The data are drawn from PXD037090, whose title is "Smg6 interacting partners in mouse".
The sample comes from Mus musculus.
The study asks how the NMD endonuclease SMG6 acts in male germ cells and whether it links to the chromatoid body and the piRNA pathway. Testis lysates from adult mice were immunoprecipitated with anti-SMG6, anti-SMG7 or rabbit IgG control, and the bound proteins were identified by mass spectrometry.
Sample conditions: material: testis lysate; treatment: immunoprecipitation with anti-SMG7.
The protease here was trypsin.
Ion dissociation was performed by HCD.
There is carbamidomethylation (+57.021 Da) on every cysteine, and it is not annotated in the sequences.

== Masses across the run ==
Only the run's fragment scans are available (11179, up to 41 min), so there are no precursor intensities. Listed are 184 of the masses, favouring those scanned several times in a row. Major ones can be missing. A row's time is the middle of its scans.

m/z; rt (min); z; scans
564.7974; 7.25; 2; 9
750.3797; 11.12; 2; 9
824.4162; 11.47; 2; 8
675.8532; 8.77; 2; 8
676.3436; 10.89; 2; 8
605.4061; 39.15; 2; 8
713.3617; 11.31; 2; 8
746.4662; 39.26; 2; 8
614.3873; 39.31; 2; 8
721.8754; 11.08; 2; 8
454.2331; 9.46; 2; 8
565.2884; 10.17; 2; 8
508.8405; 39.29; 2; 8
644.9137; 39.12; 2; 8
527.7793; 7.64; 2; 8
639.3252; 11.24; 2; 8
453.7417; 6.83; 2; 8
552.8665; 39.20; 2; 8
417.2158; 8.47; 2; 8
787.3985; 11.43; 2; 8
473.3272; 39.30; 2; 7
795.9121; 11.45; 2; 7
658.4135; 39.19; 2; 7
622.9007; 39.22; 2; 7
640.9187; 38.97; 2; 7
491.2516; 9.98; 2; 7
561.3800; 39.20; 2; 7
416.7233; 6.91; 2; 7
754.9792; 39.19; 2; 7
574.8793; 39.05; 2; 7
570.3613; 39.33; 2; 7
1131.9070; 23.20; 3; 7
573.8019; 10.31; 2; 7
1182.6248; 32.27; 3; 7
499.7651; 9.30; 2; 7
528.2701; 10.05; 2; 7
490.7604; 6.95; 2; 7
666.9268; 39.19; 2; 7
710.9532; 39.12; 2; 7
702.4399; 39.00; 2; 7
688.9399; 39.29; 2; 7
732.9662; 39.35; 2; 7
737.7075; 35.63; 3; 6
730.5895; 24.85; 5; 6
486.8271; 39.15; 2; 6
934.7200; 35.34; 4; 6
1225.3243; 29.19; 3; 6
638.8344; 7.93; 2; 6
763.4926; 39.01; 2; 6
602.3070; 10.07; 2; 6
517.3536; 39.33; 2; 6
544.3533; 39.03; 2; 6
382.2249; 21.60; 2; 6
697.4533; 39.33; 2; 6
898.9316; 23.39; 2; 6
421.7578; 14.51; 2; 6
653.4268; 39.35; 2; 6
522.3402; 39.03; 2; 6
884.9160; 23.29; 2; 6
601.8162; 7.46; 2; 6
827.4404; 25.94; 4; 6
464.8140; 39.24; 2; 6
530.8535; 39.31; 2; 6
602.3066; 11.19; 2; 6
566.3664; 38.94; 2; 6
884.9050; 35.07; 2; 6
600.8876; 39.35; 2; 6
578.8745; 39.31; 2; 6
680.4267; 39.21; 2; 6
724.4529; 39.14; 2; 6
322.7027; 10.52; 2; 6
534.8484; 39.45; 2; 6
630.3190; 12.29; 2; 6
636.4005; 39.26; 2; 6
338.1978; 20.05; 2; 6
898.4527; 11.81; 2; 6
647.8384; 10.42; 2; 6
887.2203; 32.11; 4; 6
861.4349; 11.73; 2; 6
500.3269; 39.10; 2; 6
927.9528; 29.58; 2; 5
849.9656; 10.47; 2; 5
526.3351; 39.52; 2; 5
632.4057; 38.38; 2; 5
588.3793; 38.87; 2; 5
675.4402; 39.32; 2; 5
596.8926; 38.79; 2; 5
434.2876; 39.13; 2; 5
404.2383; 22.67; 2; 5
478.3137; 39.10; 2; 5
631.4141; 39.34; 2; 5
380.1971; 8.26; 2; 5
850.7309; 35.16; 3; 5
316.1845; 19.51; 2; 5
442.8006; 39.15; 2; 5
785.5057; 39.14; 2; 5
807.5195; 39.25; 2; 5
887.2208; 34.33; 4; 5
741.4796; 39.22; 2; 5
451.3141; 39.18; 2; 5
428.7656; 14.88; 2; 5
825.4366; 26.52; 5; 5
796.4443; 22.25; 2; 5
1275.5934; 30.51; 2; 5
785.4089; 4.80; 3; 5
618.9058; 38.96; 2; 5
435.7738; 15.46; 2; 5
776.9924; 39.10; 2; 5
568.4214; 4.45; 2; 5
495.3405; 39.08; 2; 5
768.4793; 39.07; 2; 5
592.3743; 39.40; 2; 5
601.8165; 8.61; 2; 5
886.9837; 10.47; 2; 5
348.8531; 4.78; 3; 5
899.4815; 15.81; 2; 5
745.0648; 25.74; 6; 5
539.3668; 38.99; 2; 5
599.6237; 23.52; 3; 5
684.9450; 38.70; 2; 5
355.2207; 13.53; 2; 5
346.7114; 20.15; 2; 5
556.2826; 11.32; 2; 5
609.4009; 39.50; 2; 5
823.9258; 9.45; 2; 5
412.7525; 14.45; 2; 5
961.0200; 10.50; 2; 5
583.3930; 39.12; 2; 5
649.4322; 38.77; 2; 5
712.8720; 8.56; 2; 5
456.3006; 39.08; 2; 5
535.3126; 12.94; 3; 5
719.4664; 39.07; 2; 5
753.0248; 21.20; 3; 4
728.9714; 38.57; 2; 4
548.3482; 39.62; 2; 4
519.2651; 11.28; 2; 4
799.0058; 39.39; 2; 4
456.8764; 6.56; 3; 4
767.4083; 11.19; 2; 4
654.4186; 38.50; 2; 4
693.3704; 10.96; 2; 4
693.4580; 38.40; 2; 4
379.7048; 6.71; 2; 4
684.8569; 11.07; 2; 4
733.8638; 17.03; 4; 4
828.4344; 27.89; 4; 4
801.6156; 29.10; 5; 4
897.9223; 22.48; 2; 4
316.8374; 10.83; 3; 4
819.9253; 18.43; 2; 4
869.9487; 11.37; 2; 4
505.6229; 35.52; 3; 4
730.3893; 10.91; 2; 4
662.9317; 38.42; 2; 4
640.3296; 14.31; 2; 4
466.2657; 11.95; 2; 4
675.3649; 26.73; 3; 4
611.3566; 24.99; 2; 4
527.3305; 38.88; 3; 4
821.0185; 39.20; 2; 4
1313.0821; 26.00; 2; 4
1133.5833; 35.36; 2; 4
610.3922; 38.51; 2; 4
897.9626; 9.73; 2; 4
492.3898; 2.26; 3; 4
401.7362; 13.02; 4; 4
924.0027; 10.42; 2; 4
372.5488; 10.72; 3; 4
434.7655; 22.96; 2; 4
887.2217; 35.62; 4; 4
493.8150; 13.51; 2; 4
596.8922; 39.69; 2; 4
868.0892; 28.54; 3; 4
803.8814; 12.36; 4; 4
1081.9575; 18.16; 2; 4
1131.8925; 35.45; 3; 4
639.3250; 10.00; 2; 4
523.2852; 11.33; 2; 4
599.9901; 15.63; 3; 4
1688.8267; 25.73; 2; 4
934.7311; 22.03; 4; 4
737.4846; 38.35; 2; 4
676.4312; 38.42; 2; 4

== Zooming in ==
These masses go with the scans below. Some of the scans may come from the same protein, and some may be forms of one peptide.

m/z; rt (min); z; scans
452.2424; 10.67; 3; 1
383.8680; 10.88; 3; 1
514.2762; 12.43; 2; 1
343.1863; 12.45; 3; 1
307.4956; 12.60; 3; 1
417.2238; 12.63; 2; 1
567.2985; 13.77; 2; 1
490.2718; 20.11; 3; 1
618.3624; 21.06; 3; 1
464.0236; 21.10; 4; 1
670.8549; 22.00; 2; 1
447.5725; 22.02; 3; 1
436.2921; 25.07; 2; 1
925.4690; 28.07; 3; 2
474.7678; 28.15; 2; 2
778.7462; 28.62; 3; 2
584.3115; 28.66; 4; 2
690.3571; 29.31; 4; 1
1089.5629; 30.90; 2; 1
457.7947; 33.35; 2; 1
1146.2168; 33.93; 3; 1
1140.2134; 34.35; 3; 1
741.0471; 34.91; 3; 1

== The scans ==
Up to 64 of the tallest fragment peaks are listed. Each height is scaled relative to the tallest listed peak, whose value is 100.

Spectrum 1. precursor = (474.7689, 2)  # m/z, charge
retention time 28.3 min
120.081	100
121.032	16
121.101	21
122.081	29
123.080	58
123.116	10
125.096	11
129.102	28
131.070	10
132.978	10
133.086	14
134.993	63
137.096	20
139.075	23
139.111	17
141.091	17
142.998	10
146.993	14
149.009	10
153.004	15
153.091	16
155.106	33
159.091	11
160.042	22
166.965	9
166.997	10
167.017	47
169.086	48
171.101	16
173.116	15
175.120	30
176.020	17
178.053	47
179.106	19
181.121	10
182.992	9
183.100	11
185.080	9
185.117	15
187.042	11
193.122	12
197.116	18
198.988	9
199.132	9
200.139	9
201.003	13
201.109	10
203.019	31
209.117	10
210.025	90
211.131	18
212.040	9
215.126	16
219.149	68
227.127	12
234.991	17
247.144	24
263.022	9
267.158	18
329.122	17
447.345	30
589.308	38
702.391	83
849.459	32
Annotated peaks: 175.120 [y1]; 589.308 [y4]; 702.391 [y5]; 849.459 [y6]; 247.144 [b2]; 219.149 [a2]; 120.081 [immonium F]; 159.091 [immonium W]
Suggested sequence: VFLDWLR (55%)

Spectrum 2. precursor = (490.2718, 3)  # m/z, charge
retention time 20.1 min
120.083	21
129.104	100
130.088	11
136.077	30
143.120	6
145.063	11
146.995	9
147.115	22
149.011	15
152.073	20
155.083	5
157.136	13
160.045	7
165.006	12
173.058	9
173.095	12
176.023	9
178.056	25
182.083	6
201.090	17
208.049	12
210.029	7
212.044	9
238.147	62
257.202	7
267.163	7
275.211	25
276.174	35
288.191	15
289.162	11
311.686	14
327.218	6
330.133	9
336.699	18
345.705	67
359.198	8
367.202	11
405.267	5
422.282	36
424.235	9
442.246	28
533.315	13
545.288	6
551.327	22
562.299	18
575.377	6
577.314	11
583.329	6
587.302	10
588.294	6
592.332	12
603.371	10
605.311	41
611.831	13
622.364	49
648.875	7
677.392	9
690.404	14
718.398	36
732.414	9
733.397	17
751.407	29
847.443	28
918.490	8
Annotated peaks: 147.115 [y1]; 275.211 [y2]; 422.282 [y3]; 551.327 [y4]; 622.364 [y5]; 311.686 [y5++]; 751.407 [y6]; 592.332 [y9++]; 648.875 [y10++]; 677.392 [y11++]; 173.058 [b2]; 442.246 [b4]; 605.311 [b5]; 718.398 [b6]; 847.443 [b7]; 129.104 [y1-H2O]; 130.088 [y1-NH3]; 257.202 [y2-H2O]; 533.315 [y4-H2O]; 267.163 [y4-H2O++]; 733.397 [y6-H2O]; 367.202 [y6-H2O++]; 583.329 [y9-H2O++]; 424.235 [b4-H2O]; 587.302 [b5-H2O]; 145.063 [a2]; 577.314 [a5]; 690.404 [a6]; 173.095 [int EA-CO]; 201.090 [int EA]; 276.174 [int FK]; 327.218 [int GIR]; 330.133 [int EAE]; 120.083 [immonium F]; 136.077 [immonium Y]
Suggested sequence: DGIRYLEAEFKK (90%)

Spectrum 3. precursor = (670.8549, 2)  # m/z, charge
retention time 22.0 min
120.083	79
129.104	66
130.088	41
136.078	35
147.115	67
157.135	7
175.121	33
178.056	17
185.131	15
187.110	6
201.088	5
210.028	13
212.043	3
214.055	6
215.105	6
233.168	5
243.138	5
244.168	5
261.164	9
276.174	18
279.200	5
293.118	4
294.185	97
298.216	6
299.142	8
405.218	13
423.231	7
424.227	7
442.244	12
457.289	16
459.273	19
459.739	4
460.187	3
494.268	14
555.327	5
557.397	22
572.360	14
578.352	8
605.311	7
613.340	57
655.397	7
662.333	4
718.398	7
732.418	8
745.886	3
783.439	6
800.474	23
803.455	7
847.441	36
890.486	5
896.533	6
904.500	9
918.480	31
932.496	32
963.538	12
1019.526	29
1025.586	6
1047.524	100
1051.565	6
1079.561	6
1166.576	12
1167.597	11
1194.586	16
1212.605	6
Against scan 2, this peptide measures about 128.10 Da lighter. Recurring here: scan 2's b4, b5, b6, b7 and y1. Shifted by that mass, divided by the ion's charge: scan 2's y3 to 294.185 (y2 here), y4 to 423.231 (y3 here), y5 to 494.268 (y4 here), y11++ to 613.340 (y10++ here).
Annotated peaks: 147.115 [y1]; 294.185 [y2]; 423.231 [y3]; 494.268 [y4]; 613.340 [y10++]; 442.244 [b4]; 605.311 [b5]; 718.398 [b6]; 847.441 [b7]; 424.227 [b7++]; 918.480 [b8]; 459.739 [b8++]; 1047.524 [b9]; 1194.586 [b10]; 129.104 [y1-H2O]; 130.088 [y1-NH3]; 276.174 [y2-H2O]; 405.218 [y3-H2O]; 890.486 [a8]; 1019.526 [a9]; 201.088 [int EA]; 243.138 [int LE]; 120.083 [immonium F]; 136.078 [immonium Y]
Suggested sequence: DGIRYLEAEFK (90%)

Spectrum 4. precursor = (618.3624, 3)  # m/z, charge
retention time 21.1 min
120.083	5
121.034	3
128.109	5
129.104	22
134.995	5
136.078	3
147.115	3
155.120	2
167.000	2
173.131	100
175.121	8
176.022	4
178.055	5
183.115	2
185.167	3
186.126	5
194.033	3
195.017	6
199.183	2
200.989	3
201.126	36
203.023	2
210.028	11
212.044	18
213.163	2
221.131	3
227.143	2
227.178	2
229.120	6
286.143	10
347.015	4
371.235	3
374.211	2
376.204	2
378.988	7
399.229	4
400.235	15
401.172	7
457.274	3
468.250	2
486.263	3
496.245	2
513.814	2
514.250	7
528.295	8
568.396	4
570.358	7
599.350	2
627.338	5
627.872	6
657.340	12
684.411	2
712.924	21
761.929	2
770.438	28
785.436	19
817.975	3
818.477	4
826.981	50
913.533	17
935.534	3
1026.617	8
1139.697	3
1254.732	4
Annotated peaks: 175.121 [y1]; 400.235 [y4]; 528.295 [y5]; 657.340 [y6]; 785.436 [y7]; 913.533 [y8]; 457.274 [y8++]; 1026.617 [y9]; 513.814 [y9++]; 1139.697 [y10]; 570.358 [y10++]; 1254.732 [y11]; 627.872 [y11++]; 684.411 [y12++]; 712.924 [y13++]; 770.438 [y14++]; 826.981 [y15++]; 201.126 [b2]; 486.263 [b5]; 599.350 [b6]; 761.929 [y14-NH3++]; 817.975 [y15-H2O++]; 183.115 [b2-H2O]; 468.250 [b5-H2O]; 173.131 [a2]; 185.167 [int VI-CO]; 199.183 [int LL-CO]; 213.163 [int VI]; 227.178 [int LL]; 229.120 [int ID]; 286.143 [int IDG]; 399.229 [int IDGL]; 401.172 [int DGLD]; 818.477 [y15-H2O++ 13C]
Suggested sequence: TVIDGLDLLKKEQPGAR (90%)

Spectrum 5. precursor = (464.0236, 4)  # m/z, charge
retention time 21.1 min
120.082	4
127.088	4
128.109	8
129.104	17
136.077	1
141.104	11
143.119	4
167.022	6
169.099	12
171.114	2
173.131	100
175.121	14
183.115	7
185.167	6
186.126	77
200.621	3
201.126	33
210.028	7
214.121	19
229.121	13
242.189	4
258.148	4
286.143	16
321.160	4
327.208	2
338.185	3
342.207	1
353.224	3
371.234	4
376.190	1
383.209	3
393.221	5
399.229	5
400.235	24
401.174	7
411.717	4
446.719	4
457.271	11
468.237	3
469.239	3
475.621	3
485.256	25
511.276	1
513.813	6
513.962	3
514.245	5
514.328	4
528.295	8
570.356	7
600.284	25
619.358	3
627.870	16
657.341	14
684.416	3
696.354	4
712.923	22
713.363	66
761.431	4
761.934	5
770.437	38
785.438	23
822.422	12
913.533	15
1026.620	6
The same neutral mass as scan 4, in a different charge state and at about the same time. Recurring here: scan 4's y8++, y9, y9++, y10++, y11++, y12++, y13++ and y14++.
Annotated peaks: 175.121 [y1]; 400.235 [y4]; 200.621 [y4++]; 528.295 [y5]; 657.341 [y6]; 785.438 [y7]; 393.221 [y7++]; 913.533 [y8]; 457.271 [y8++]; 1026.620 [y9]; 513.813 [y9++]; 570.356 [y10++]; 627.870 [y11++]; 684.416 [y12++]; 712.923 [y13++]; 475.621 [y13+++]; 770.437 [y14++]; 513.962 [y14+++]; 201.126 [b2]; 383.209 [y4-NH3]; 619.358 [y11-NH3++]; 761.431 [y14-H2O++]; 183.115 [b2-H2O]; 173.131 [a2]; 143.119 [int GL-CO]; 171.114 [int GL]; 229.121 [int ID]; 242.189 [int LK]; 258.148 [int KE]; 286.143 [int IDG]; 342.207 [int LDL]; 399.229 [int IDGL]; 401.174 [int DGLD]; 761.934 [y14-H2O++ 13C]
Suggested sequence: TVIDGLDLLKKEQPGAR (90%)

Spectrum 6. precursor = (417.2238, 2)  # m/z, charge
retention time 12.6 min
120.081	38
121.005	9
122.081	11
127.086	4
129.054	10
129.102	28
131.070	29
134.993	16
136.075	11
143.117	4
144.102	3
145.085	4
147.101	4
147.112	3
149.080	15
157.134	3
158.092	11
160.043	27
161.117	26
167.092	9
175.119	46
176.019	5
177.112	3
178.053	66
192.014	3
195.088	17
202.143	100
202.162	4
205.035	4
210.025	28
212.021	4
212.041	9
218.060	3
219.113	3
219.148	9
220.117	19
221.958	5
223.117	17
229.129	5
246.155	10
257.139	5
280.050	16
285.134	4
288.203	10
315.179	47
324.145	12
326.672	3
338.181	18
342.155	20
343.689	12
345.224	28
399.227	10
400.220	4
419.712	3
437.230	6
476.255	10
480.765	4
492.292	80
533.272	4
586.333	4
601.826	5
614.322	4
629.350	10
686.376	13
Annotated peaks: 175.119 [y1]; 246.155 [y2]; 345.224 [y3]; 492.292 [y4]; 629.350 [y5]; 315.179 [y5++]; 686.376 [y6]; 343.689 [y6++]; 342.155 [b3]; 158.092 [y1-NH3]; 229.129 [y2-NH3]; 324.145 [b3-H2O]; 120.081 [immonium F]
Suggested sequence: FGHFVAR (99%)

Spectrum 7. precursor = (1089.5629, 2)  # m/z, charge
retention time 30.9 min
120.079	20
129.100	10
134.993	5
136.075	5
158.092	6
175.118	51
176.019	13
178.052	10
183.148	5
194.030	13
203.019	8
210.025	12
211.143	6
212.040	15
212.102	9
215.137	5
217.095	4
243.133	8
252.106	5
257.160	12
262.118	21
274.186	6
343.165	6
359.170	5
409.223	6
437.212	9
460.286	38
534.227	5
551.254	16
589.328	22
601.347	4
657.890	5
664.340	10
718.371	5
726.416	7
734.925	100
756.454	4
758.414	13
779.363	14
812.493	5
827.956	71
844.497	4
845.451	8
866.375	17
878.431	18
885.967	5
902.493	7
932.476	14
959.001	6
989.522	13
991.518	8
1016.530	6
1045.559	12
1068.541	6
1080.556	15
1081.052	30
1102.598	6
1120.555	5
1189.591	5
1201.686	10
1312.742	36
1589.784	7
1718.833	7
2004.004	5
Annotated peaks: 175.118 [y1]; 274.186 [y2]; 460.286 [y4]; 589.328 [y5]; 718.371 [y6]; 902.493 [y8]; 989.522 [y9]; 1102.598 [y10]; 1312.742 [y12]; 734.925 [y13++]; 827.956 [y15++]; 959.001 [y17++]; 262.118 [b2]; 866.375 [b7]; 1189.591 [b10]; 1589.784 [b14]; 1718.833 [b15]; 2004.004 [b18]; 158.092 [y1-NH3]; 257.160 [y2-NH3]; 726.416 [y13-NH3++]; 1080.556 [precursor-H2O++]; 1081.052 [precursor-NH3++]; 183.148 [int PL-CO]; 211.143 [int PL]; 215.137 [int LE-CO]; 243.133 [int LE]; 120.079 [immonium F]
Suggested sequence: FNFDADRPLLSALEESVVR (99%)

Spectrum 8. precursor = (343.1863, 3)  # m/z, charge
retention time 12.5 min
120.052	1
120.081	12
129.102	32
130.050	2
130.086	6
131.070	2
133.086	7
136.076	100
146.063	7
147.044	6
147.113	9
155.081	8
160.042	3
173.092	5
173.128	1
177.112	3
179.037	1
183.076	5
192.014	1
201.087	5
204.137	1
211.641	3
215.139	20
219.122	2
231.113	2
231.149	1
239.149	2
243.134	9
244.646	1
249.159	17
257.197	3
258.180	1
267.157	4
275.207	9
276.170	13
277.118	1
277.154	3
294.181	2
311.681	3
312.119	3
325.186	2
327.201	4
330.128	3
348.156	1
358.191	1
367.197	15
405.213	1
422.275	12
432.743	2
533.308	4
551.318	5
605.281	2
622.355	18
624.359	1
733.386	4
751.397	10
Compared with scan 2, the neutral mass is about 441.26 Da lighter. Shared peaks include that scan's y1, y2, y3, y4, y5, y5++ and y6.
Annotated peaks: 147.113 [y1]; 275.207 [y2]; 422.275 [y3]; 211.641 [y3++]; 551.318 [y4]; 622.355 [y5]; 311.681 [y5++]; 751.397 [y6]; 432.743 [y7++]; 277.154 [b2]; 129.102 [y1-H2O]; 130.086 [y1-NH3]; 257.197 [y2-H2O]; 258.180 [y2-NH3]; 533.308 [y4-H2O]; 267.157 [y4-H2O++]; 733.386 [y6-H2O]; 367.197 [y6-H2O++]; 249.159 [a2]; 173.092 [int EA-CO]; 183.076 [int EA-H2O]; 201.087 [int EA]; 215.139 [int LE-CO]; 243.134 [int LE]; 276.170 [int FK]; 277.118 [int EF]; 312.119 [int EAE-H2O]; 330.128 [int EAE]; 348.156 [int AEF]; 405.213 [int EFK]; 120.081 [immonium F]; 136.076 [immonium Y]
Suggested sequence: YLEAEFKK (99%)

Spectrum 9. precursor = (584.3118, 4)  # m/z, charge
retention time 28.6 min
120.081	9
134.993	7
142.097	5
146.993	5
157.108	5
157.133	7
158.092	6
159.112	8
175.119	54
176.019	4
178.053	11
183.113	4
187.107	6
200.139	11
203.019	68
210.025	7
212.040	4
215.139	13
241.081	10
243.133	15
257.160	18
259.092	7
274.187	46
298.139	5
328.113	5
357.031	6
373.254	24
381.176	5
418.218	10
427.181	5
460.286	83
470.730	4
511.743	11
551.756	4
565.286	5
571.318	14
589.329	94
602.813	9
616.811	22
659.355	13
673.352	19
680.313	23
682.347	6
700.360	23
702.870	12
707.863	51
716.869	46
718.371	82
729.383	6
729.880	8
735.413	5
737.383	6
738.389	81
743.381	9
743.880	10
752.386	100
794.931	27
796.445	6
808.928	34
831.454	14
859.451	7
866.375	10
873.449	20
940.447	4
Relative to scan 7, this peptide measures about 156.11 Da heavier. Shared peaks include scan 7's y1, y2, y4, y5 and y6. Shifted by that mass: scan 7's b2 to 418.218 (b3 here).
Annotated peaks: 175.119 [y1]; 274.187 [y2]; 373.254 [y3]; 460.286 [y4]; 589.329 [y5]; 718.371 [y6]; 831.454 [y7]; 418.218 [b3]; 565.286 [b4]; 680.313 [b5]; 866.375 [b7]; 511.743 [b8++]; 616.811 [b10++]; 673.352 [b11++]; 716.869 [b12++]; 752.386 [b13++]; 808.928 [b14++]; 873.449 [b15++]; 157.108 [y1-H2O]; 158.092 [y1-NH3]; 257.160 [y2-NH3]; 571.318 [y5-H2O]; 700.360 [y6-H2O]; 551.756 [b9-NH3++]; 707.863 [b12-H2O++]; 743.381 [b13-H2O++]; 743.880 [b13-NH3++]; 159.112 [int SV-CO]; 187.107 [int SV]; 215.139 [int LE-CO]; 241.081 [int EE-H2O]; 243.133 [int LE]; 259.092 [int EE]; 120.081 [immonium F]
Suggested sequence: RFNFDADRPLLSALEESVVR (99%)

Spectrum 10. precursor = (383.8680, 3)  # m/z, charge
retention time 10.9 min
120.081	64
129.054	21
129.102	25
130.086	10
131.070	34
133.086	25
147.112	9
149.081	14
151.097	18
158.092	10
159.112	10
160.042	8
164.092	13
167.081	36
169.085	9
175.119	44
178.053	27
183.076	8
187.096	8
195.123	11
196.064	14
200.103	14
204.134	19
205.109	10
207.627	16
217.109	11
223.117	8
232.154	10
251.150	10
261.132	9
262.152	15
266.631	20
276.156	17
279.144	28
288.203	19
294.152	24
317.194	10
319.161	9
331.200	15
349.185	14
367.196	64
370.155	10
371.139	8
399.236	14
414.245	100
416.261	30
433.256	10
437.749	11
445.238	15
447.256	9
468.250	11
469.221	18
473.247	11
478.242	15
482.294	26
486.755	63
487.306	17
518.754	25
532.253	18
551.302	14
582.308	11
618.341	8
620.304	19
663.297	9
Annotated peaks: 175.119 [y1]; 288.203 [y2]; 416.261 [y3]; 618.341 [y5]; 445.238 [y7++]; 518.754 [y8++]; 532.253 [b4]; 266.631 [b4++]; 663.297 [b5]; 158.092 [y1-NH3]; 399.236 [y3-NH3]; 486.755 [y8-CH4SO++]
Suggested sequence: LM[+15.9949]RDMAQLR (99%)

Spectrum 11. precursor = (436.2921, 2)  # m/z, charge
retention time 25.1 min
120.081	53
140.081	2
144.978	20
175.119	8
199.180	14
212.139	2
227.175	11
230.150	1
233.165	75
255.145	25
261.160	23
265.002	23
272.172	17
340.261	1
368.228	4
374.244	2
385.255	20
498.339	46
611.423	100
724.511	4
Annotated peaks: 175.119 [y1]; 272.172 [y2]; 385.255 [y3]; 498.339 [y4]; 611.423 [y5]; 724.511 [y6]; 261.160 [b2]; 374.244 [b3]; 255.145 [y2-NH3]; 368.228 [y3-NH3]; 233.165 [a2]; 199.180 [int II-CO]; 227.175 [int II]; 340.261 [int III]; 120.081 [immonium F]
Suggested sequence: FIIIIPR (99%)

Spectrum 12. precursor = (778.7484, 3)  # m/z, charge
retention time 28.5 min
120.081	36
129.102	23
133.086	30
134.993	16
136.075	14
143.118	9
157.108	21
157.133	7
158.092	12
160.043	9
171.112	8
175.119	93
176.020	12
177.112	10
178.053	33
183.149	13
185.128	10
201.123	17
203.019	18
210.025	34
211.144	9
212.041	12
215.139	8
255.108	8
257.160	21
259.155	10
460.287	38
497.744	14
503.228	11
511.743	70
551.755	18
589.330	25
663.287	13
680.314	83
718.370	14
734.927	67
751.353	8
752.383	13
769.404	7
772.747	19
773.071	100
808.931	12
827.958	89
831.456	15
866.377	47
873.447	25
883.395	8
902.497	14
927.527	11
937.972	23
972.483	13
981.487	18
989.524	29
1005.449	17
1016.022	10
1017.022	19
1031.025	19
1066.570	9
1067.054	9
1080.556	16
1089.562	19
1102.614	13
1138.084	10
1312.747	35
Same neutral mass as scan 9, in a different charge state and at about the same time. The peaks in common include that scan's b13++, b14++, b15++, y1, y4, y5, y6 and y7.
Annotated peaks: 175.119 [y1]; 460.287 [y4]; 589.330 [y5]; 718.370 [y6]; 831.456 [y7]; 902.497 [y8]; 989.524 [y9]; 1102.614 [y10]; 1312.747 [y12]; 734.927 [y13++]; 827.958 [y15++]; 1016.022 [y18++]; 1089.562 [y19++]; 680.314 [b5]; 751.353 [b6]; 866.377 [b7]; 511.743 [b8++]; 752.383 [b13++]; 808.931 [b14++]; 873.447 [b15++]; 937.972 [b16++]; 981.487 [b17++]; 1031.025 [b18++]; 1080.556 [b19++]; 157.108 [y1-H2O]; 158.092 [y1-NH3]; 257.160 [y2-NH3]; 663.287 [b5-NH3]; 1005.449 [b8-NH3]; 503.228 [b8-NH3++]; 551.755 [b9-NH3++]; 772.747 [precursor-H2O+++]; 773.071 [precursor-NH3+++]; 157.133 [int AL-CO]; 183.149 [int PL-CO]; 185.128 [int AL]; 201.123 [int LS]; 211.144 [int PL]; 120.081 [immonium F]
Suggested sequence: RFNFDADRPLLSALEESVVR (99%)

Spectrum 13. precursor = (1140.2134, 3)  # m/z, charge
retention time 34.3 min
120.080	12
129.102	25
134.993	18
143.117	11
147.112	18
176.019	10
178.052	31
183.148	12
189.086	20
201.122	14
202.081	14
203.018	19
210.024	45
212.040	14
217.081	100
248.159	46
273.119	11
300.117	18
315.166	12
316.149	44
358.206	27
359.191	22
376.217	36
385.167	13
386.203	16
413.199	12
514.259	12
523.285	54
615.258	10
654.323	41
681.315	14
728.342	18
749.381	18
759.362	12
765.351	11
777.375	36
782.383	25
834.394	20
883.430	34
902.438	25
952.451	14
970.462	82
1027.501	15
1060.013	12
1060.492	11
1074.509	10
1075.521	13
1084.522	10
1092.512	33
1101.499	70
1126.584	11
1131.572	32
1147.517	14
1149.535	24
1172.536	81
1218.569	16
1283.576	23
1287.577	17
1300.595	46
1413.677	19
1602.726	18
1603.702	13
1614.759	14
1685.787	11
Annotated peaks: 147.112 [y1]; 248.159 [y2]; 376.217 [y3]; 523.285 [y4]; 654.323 [y5]; 782.383 [y6]; 883.430 [y7]; 970.462 [y8]; 1101.499 [y9]; 1172.536 [y10]; 1300.595 [y11]; 1413.677 [y12]; 1614.759 [y14]; 1685.787 [y15]; 217.081 [b2]; 316.149 [b3]; 413.199 [b4]; 615.258 [b6]; 728.342 [b7]; 1092.512 [b11]; 1149.535 [b12]; 129.102 [y1-H2O]; 358.206 [y3-H2O]; 359.191 [y3-NH3]; 765.351 [y6-NH3]; 952.451 [y8-H2O]; 1283.576 [y11-NH3]; 834.394 [y15-H2O++]; 1074.509 [b11-H2O]; 1602.726 [b17-H2O]; 1603.702 [b17-NH3]; 189.086 [a2]; 201.122 [int SL]; 202.081 [int SN]; 273.119 [int ASN]; 300.117 [int PDS]; 315.166 [int SNL]; 385.167 [int PSEA]; 386.203 [int IASN]; 120.080 [immonium F]; 1075.521 [b11-H2O 13C]
Suggested sequence: SEVPDSLN[-17.0265]GPLGPSEASIASNLQAMSTQMFQTK (70%)

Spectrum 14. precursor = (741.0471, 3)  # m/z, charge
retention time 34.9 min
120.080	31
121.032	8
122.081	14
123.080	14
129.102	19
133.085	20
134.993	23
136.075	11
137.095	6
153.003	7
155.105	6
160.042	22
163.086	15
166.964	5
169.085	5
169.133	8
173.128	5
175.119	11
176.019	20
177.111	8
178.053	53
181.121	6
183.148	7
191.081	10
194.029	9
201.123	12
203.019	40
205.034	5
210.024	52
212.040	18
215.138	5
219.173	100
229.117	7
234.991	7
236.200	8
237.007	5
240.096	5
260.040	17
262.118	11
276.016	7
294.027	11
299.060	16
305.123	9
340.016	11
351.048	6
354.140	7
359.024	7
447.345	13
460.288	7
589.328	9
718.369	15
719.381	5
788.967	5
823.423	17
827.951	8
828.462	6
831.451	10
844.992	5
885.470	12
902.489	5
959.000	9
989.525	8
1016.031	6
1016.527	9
Against scan 7, this peptide measures about 43.01 Da heavier. Shared peaks include scan 7's y1, y4, y5, y6, y8, y9, y15++ and y17++. Moved by the same mass: scan 7's b2 to 305.123.
Annotated peaks: 175.119 [y1]; 460.288 [y4]; 589.328 [y5]; 718.369 [y6]; 831.451 [y7]; 902.489 [y8]; 989.525 [y9]; 827.951 [y15++]; 885.470 [y16++]; 959.000 [y17++]; 1016.031 [y18++]; 191.081 [b1]; 305.123 [b2]; 163.086 [a1]; 120.080 [immonium F]; 1016.527 [y18++ 13C]
Suggested sequence: [+43.0058]-FNFDADRPLLSALEESVVR (85%)

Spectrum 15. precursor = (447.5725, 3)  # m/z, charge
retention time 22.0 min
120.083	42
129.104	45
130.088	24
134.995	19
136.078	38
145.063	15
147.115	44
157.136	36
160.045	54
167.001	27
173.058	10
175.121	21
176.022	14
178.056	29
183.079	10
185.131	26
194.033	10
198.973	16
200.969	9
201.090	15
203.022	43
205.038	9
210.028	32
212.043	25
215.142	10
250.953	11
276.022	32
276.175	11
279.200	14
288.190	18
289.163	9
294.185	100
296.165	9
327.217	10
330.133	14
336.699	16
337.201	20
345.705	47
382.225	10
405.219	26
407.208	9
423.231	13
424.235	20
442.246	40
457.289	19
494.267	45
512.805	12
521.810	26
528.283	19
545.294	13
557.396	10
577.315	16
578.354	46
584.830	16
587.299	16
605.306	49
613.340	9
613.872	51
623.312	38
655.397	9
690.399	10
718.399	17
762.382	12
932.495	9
The same neutral mass as scan 3, at another charge and at about the same time. Recurring here: that scan's b4, b5, b6, y1, y2, y3, y4 and y10++.
Annotated peaks: 147.115 [y1]; 294.185 [y2]; 423.231 [y3]; 494.267 [y4]; 623.312 [y5]; 528.283 [y8++]; 584.830 [y9++]; 613.340 [y10++]; 173.058 [b2]; 442.246 [b4]; 605.306 [b5]; 718.399 [b6]; 129.104 [y1-H2O]; 130.088 [y1-NH3]; 276.175 [y2-H2O]; 405.219 [y3-H2O]; 424.235 [b4-H2O]; 587.299 [b5-H2O]; 145.063 [a2]; 577.315 [a5]; 690.399 [a6]; 327.217 [int GIR]; 330.133 [int EAE]; 120.083 [immonium F]; 136.078 [immonium Y]
Suggested sequence: DGIRYLEAEFK (90%)

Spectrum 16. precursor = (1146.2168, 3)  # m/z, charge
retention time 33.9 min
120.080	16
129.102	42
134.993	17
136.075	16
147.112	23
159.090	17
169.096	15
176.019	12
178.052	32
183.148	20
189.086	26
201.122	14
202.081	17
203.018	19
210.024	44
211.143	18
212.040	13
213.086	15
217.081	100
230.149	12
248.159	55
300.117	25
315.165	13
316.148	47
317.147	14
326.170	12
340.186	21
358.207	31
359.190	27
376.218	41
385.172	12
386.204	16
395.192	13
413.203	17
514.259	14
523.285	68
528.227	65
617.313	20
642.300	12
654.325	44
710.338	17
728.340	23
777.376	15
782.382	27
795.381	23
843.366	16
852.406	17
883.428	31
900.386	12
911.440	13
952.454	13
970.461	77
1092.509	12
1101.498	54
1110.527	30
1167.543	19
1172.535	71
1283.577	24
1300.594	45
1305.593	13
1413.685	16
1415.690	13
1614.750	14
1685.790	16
Annotated peaks: 147.112 [y1]; 248.159 [y2]; 376.218 [y3]; 523.285 [y4]; 654.325 [y5]; 782.382 [y6]; 883.428 [y7]; 970.461 [y8]; 1101.498 [y9]; 1172.535 [y10]; 1300.594 [y11]; 1413.685 [y12]; 1614.750 [y14]; 1685.790 [y15]; 217.081 [b2]; 316.148 [b3]; 413.203 [b4]; 528.227 [b5]; 728.340 [b7]; 843.366 [b8]; 900.386 [b9]; 1110.527 [b11]; 1167.543 [b12]; 129.102 [y1-H2O]; 230.149 [y2-H2O]; 358.207 [y3-H2O]; 359.190 [y3-NH3]; 952.454 [y8-H2O]; 1283.577 [y11-NH3]; 395.192 [b4-H2O]; 710.338 [b7-H2O]; 1092.509 [b11-H2O]; 189.086 [a2]; 183.148 [int PL-CO]; 201.122 [int SL]; 202.081 [int SN]; 211.143 [int PL]; 213.086 [int PD]; 300.117 [int PDS]; 315.165 [int SNL]; 326.170 [int EVP]; 385.172 [int PSEA]; 386.204 [int IASN]; 120.080 [immonium F]
Suggested sequence: SEVPDSLN[+0.9840]GPLGPSEASIASNLQAMSTQMFQTK (99%)

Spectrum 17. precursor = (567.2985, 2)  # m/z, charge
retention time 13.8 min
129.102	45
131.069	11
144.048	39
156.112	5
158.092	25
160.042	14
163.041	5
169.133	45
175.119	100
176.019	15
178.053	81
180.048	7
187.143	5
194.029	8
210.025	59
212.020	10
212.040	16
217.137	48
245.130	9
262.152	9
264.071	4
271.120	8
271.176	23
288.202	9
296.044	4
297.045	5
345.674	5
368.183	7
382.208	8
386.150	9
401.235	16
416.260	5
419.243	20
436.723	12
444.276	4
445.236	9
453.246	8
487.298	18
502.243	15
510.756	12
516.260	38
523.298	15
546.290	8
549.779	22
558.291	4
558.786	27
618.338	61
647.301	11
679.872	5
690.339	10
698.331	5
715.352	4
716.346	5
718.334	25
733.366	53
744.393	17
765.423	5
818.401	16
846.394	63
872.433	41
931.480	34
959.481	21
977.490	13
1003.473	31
Compared with scan 10, this peptide measures about 16.00 Da lighter. Shared peaks include scan 10's y1, y2, y3, y5 and y7++. Shifted by that mass, divided by the ion's charge: scan 10's b4 to 516.260, b5 to 647.301, y8++ to 510.756.
Annotated peaks: 175.119 [y1]; 288.202 [y2]; 416.260 [y3]; 487.298 [y4]; 618.338 [y5]; 733.366 [y6]; 445.236 [y7++]; 510.756 [y8++]; 245.130 [b2]; 401.235 [b3]; 516.260 [b4]; 647.301 [b5]; 718.334 [b6]; 846.394 [b7]; 959.481 [b8]; 158.092 [y1-NH3]; 271.176 [y2-NH3]; 715.352 [y6-H2O]; 716.346 [y6-NH3]; 872.433 [y7-NH3]; 436.723 [y7-NH3++]; 1003.473 [y8-NH3]; 502.243 [y8-NH3++]; 217.137 [a2]; 690.339 [a6]; 818.401 [a7]; 931.480 [a8]; 558.291 [precursor-H2O++]; 558.786 [precursor-NH3++]
Suggested sequence: LMRDMAQLR (99%)

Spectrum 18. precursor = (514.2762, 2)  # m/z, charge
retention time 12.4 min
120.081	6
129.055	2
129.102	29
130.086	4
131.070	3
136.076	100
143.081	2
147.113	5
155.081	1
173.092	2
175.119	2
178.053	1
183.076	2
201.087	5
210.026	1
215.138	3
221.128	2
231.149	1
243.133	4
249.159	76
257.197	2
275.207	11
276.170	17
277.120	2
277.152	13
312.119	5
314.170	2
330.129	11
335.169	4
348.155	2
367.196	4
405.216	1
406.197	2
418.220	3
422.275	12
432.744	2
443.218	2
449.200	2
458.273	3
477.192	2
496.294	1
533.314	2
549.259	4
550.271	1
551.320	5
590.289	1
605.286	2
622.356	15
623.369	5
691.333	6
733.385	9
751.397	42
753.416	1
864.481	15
Same neutral mass as scan 8, in a different charge state and at about the same time. The peaks in common include that scan's b2, y1, y2, y3, y4, y5, y6 and y7++.
Annotated peaks: 147.113 [y1]; 275.207 [y2]; 422.275 [y3]; 551.320 [y4]; 622.356 [y5]; 751.397 [y6]; 864.481 [y7]; 432.744 [y7++]; 277.152 [b2]; 406.197 [b3]; 129.102 [y1-H2O]; 130.086 [y1-NH3]; 257.197 [y2-H2O]; 733.385 [y6-H2O]; 367.196 [y6-H2O++]; 249.159 [a2]; 173.092 [int EA-CO]; 183.076 [int EA-H2O]; 201.087 [int EA]; 215.138 [int LE-CO]; 243.133 [int LE]; 276.170 [int FK]; 277.120 [int EF]; 312.119 [int EAE-H2O]; 314.170 [int LEA]; 330.129 [int EAE]; 348.155 [int AEF]; 405.216 [int EFK]; 120.081 [immonium F]; 136.076 [immonium Y]
Suggested sequence: YLEAEFKK (99%)

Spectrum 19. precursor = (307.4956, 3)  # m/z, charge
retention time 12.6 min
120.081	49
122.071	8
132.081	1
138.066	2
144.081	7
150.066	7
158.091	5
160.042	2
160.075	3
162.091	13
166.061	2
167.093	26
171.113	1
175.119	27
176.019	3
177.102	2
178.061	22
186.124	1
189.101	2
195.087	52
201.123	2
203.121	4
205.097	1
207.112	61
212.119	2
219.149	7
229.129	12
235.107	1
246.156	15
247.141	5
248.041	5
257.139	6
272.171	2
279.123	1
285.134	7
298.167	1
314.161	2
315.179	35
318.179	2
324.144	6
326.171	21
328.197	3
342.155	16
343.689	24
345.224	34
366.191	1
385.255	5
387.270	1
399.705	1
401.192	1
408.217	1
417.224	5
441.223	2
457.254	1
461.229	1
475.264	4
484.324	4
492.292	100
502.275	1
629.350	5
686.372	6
Relative to scan 6, this peptide measures about 87.03 Da heavier. Shared peaks include that scan's y1, y2, y3, y4, y5, y5++, y6 and y6++.
Annotated peaks: 175.119 [y1]; 246.156 [y2]; 345.224 [y3]; 492.292 [y4]; 629.350 [y5]; 315.179 [y5++]; 686.372 [y6]; 343.689 [y6++]; 417.224 [y7++]; 235.107 [b2]; 158.091 [y1-NH3]; 229.129 [y2-NH3]; 328.197 [y3-NH3]; 475.264 [y4-NH3]; 207.112 [a2]; 167.093 [int GH-CO]; 171.113 [int VA]; 177.102 [int FG-CO]; 195.087 [int GH]; 205.097 [int FG]; 219.149 [int FV-CO]; 247.141 [int FV]; 257.139 [int HF-CO]; 285.134 [int HF]; 318.179 [int FVA]; 342.155 [int FGH]; 441.223 [int GHFV]; 120.081 [immonium F]
Suggested sequence: SFGHFVAR (99%)

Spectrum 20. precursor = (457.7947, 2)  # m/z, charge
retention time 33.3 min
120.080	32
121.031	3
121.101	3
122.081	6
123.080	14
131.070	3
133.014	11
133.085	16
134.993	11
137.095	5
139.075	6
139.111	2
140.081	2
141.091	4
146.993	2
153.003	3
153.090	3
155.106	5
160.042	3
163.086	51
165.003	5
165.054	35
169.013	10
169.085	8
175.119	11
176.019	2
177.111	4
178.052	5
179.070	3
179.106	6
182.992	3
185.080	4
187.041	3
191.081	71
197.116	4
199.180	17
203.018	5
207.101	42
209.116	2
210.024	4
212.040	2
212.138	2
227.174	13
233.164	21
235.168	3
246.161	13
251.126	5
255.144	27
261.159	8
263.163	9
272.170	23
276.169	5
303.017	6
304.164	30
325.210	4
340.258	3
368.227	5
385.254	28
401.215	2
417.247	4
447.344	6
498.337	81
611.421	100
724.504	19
Relative to scan 11, this peptide measures about 43.01 Da heavier. Recurring here: scan 11's y1, y2, y3, y4, y5 and y6. Moved by the same mass: that scan's b2 to 304.164, b3 to 417.247.
Annotated peaks: 175.119 [y1]; 272.170 [y2]; 385.254 [y3]; 498.337 [y4]; 611.421 [y5]; 724.504 [y6]; 191.081 [b1]; 304.164 [b2]; 417.247 [b3]; 255.144 [y2-NH3]; 368.227 [y3-NH3]; 163.086 [a1]; 276.169 [a2]; 199.180 [int II-CO]; 227.174 [int II]; 340.258 [int III]; 120.080 [immonium F]
Suggested sequence: [+43.0058]-FIIIIPR (90%)

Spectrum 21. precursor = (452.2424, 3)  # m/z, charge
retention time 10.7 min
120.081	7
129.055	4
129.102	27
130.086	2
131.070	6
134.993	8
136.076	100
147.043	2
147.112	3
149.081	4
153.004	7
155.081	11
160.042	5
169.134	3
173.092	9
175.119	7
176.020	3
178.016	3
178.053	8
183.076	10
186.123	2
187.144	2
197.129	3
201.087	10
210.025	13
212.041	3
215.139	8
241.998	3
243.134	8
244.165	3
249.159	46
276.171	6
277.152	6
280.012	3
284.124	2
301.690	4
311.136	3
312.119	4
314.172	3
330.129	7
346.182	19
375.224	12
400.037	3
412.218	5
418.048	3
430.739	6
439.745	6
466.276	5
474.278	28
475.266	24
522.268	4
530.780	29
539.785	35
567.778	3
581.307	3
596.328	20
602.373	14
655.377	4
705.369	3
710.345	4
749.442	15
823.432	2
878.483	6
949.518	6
Compared with scan 18, this peptide measures about 327.17 Da heavier. The peaks in common include scan 18's b2. Shifted by that mass: that scan's y1 to 474.278 (y4 here), y2 to 602.373 (y5 here), y3 to 749.442 (y6 here), y4 to 878.483 (y7 here), y5 to 949.518 (y8 here).
Annotated peaks: 175.119 [y1]; 346.182 [y3]; 474.278 [y4]; 602.373 [y5]; 301.690 [y5++]; 749.442 [y6]; 375.224 [y6++]; 878.483 [y7]; 439.745 [y7++]; 949.518 [y8]; 475.266 [y8++]; 539.785 [y9++]; 596.328 [y10++]; 277.152 [b2]; 430.739 [y7-H2O++]; 530.780 [y9-H2O++]; 249.159 [a2]; 173.092 [int EA-CO]; 183.076 [int EA-H2O]; 186.123 [int KG]; 201.087 [int EA]; 215.139 [int LE-CO]; 243.134 [int LE]; 276.171 [int FK]; 312.119 [int EAE-H2O]; 314.172 [int LEA]; 330.129 [int EAE]; 120.081 [immonium F]; 136.076 [immonium Y]
Suggested sequence: YLEAEFKKGNR (99%)

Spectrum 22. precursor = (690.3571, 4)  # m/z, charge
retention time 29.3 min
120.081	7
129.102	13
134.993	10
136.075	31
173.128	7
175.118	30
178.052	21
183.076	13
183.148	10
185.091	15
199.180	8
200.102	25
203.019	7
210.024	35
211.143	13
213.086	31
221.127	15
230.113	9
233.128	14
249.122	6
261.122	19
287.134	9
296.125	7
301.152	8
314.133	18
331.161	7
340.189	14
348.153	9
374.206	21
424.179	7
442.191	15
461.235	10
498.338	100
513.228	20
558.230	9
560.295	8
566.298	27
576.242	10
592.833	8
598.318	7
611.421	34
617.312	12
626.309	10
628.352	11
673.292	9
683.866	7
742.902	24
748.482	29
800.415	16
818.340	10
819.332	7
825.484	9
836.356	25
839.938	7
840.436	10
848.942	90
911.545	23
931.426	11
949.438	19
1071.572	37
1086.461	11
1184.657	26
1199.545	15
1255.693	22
Annotated peaks: 175.118 [y1]; 498.338 [y4]; 611.421 [y5]; 748.482 [y6]; 911.545 [y7]; 1071.572 [y8]; 1184.657 [y9]; 592.833 [y9++]; 1255.693 [y10]; 628.352 [y10++]; 742.902 [y12++]; 800.415 [y13++]; 848.942 [y14++]; 566.298 [y14+++]; 200.102 [b2]; 287.134 [b3]; 576.242 [b6]; 673.292 [b7]; 836.356 [b8]; 949.438 [b9]; 683.866 [y11-NH3++]; 839.938 [y14-H2O++]; 840.436 [y14-NH3++]; 183.076 [b2-NH3]; 558.230 [b6-H2O]; 818.340 [b8-H2O]; 819.332 [b8-NH3]; 931.426 [b9-H2O]; 183.148 [int IP-CO]; 185.091 [int SP]; 211.143 [int IP]; 213.086 [int PD]; 230.113 [int TQ]; 233.128 [int PY-CO]; 261.122 [int PY]; 296.125 [int PDT-H2O]; 301.152 [int TQA]; 314.133 [int PDT]; 348.153 [int SPY]; 374.206 [int PYL]; 442.191 [int PDTQ]; 461.235 [int SPYL]; 513.228 [int PDTQA]; 626.309 [int PDTQAL]; 136.075 [immonium Y]
Suggested sequence: AQSAMSPYLIPDTQALCYHLPLIR (99%)

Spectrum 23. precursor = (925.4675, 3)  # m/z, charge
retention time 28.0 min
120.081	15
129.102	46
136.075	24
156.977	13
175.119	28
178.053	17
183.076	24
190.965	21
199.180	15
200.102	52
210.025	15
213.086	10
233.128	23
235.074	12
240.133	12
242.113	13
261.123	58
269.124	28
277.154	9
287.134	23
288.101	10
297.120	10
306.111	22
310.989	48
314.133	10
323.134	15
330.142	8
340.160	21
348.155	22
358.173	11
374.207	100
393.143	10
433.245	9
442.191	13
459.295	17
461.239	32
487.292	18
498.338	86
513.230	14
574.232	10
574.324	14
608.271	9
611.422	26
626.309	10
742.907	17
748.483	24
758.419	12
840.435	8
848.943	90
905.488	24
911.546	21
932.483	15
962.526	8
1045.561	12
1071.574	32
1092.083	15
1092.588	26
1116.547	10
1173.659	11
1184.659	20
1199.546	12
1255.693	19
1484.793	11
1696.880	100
Against scan 22, this peptide measures about 15.98 Da heavier. Shared peaks include that scan's y5, y6, y7, y8, y9, y10, y12++ and y14++.
Annotated peaks: 175.119 [y1]; 498.338 [y4]; 611.422 [y5]; 748.483 [y6]; 911.546 [y7]; 1071.574 [y8]; 1184.659 [y9]; 1255.693 [y10]; 1484.793 [y12]; 742.907 [y12++]; 1696.880 [y14]; 848.943 [y14++]; 905.488 [y15++]; 1092.083 [y18++]; 200.102 [b2]; 287.134 [b3]; 358.173 [b4]; 840.435 [y14-NH3++]; 183.076 [b2-NH3]; 269.124 [b3-H2O]; 340.160 [b4-H2O]; 574.232 [b6-H2O]; 213.086 [int PD]; 233.128 [int PY-CO]; 235.074 [int M[+15.9949]S]; 261.123 [int PY]; 277.154 [int YL]; 288.101 [int SAM[+15.9949]-H2O]; 306.111 [int SAM[+15.9949]]; 314.133 [int PDT]; 330.142 [int SPY-H2O]; 348.155 [int SPY]; 374.207 [int PYL]; 393.143 [int SAM[+15.9949]S]; 442.191 [int PDTQ]; 461.239 [int SPYL]; 487.292 [int PYLI]; 513.230 [int PDTQA]; 626.309 [int PDTQAL]; 136.075 [immonium Y]; 1092.588 [y18++ 13C]
Suggested sequence: AQSAM[+15.9949]SPYLIPDTQALCYHLPLIR (99%)

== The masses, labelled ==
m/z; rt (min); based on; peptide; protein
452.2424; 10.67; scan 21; YLEAEFKKGNR; Smg5
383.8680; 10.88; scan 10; LM[+15.9949]RDMAQLR; Smg5
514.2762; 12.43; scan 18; YLEAEFKK; Smg5
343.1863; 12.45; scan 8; YLEAEFKK; Smg5
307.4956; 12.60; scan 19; SFGHFVAR; Smg5
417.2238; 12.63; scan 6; FGHFVAR; Smg5
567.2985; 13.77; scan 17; LMRDMAQLR; Smg5
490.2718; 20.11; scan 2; DGIRYLEAEFKK; Smg5
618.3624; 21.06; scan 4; TVIDGLDLLKKEQPGAR; Smg5
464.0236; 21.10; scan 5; TVIDGLDLLKKEQPGAR; Smg5
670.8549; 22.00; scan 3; DGIRYLEAEFK; Smg5
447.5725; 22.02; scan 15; DGIRYLEAEFK; Smg5
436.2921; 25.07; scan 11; FIIIIPR; Smg5
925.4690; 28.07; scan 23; AQSAM[+15.9949]SPYLIPDTQALCYHLPLIR; Smg5
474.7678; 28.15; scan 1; VFLDWLR (uncertain); Smg5, if the peptide is right
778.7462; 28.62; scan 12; RFNFDADRPLLSALEESVVR; Smg5
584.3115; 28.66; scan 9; RFNFDADRPLLSALEESVVR; Smg5
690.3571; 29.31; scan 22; AQSAMSPYLIPDTQALCYHLPLIR; Smg5
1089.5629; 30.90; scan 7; FNFDADRPLLSALEESVVR; Smg5
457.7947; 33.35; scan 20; [+43.0058]-FIIIIPR; Smg5
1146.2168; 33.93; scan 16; SEVPDSLN[+0.9840]GPLGPSEASIASNLQAMSTQMFQTK; Smg5
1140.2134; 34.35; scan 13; SEVPDSLN[-17.0265]GPLGPSEASIASNLQAMSTQMFQTK (uncertain); Smg5, if the peptide is right
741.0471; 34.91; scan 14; [+43.0058]-FNFDADRPLLSALEESVVR; Smg5

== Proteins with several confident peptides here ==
- Scans 2, 3, 4, 5, 6, 7, 8, 9, 10, 11, 12, 14, 15, 16, 17, 18, 19, 20, 21, 22 and 23: 13 peptides of Nonsense-mediated mRNA decay factor SMG5 (Smg5, Q6ZPY2). These scans cover residues 547-579, 747-766, 772-779, 825-833, 850-873 and 881-919 of its 1017 residues. Scans 1 and 13 may belong here too.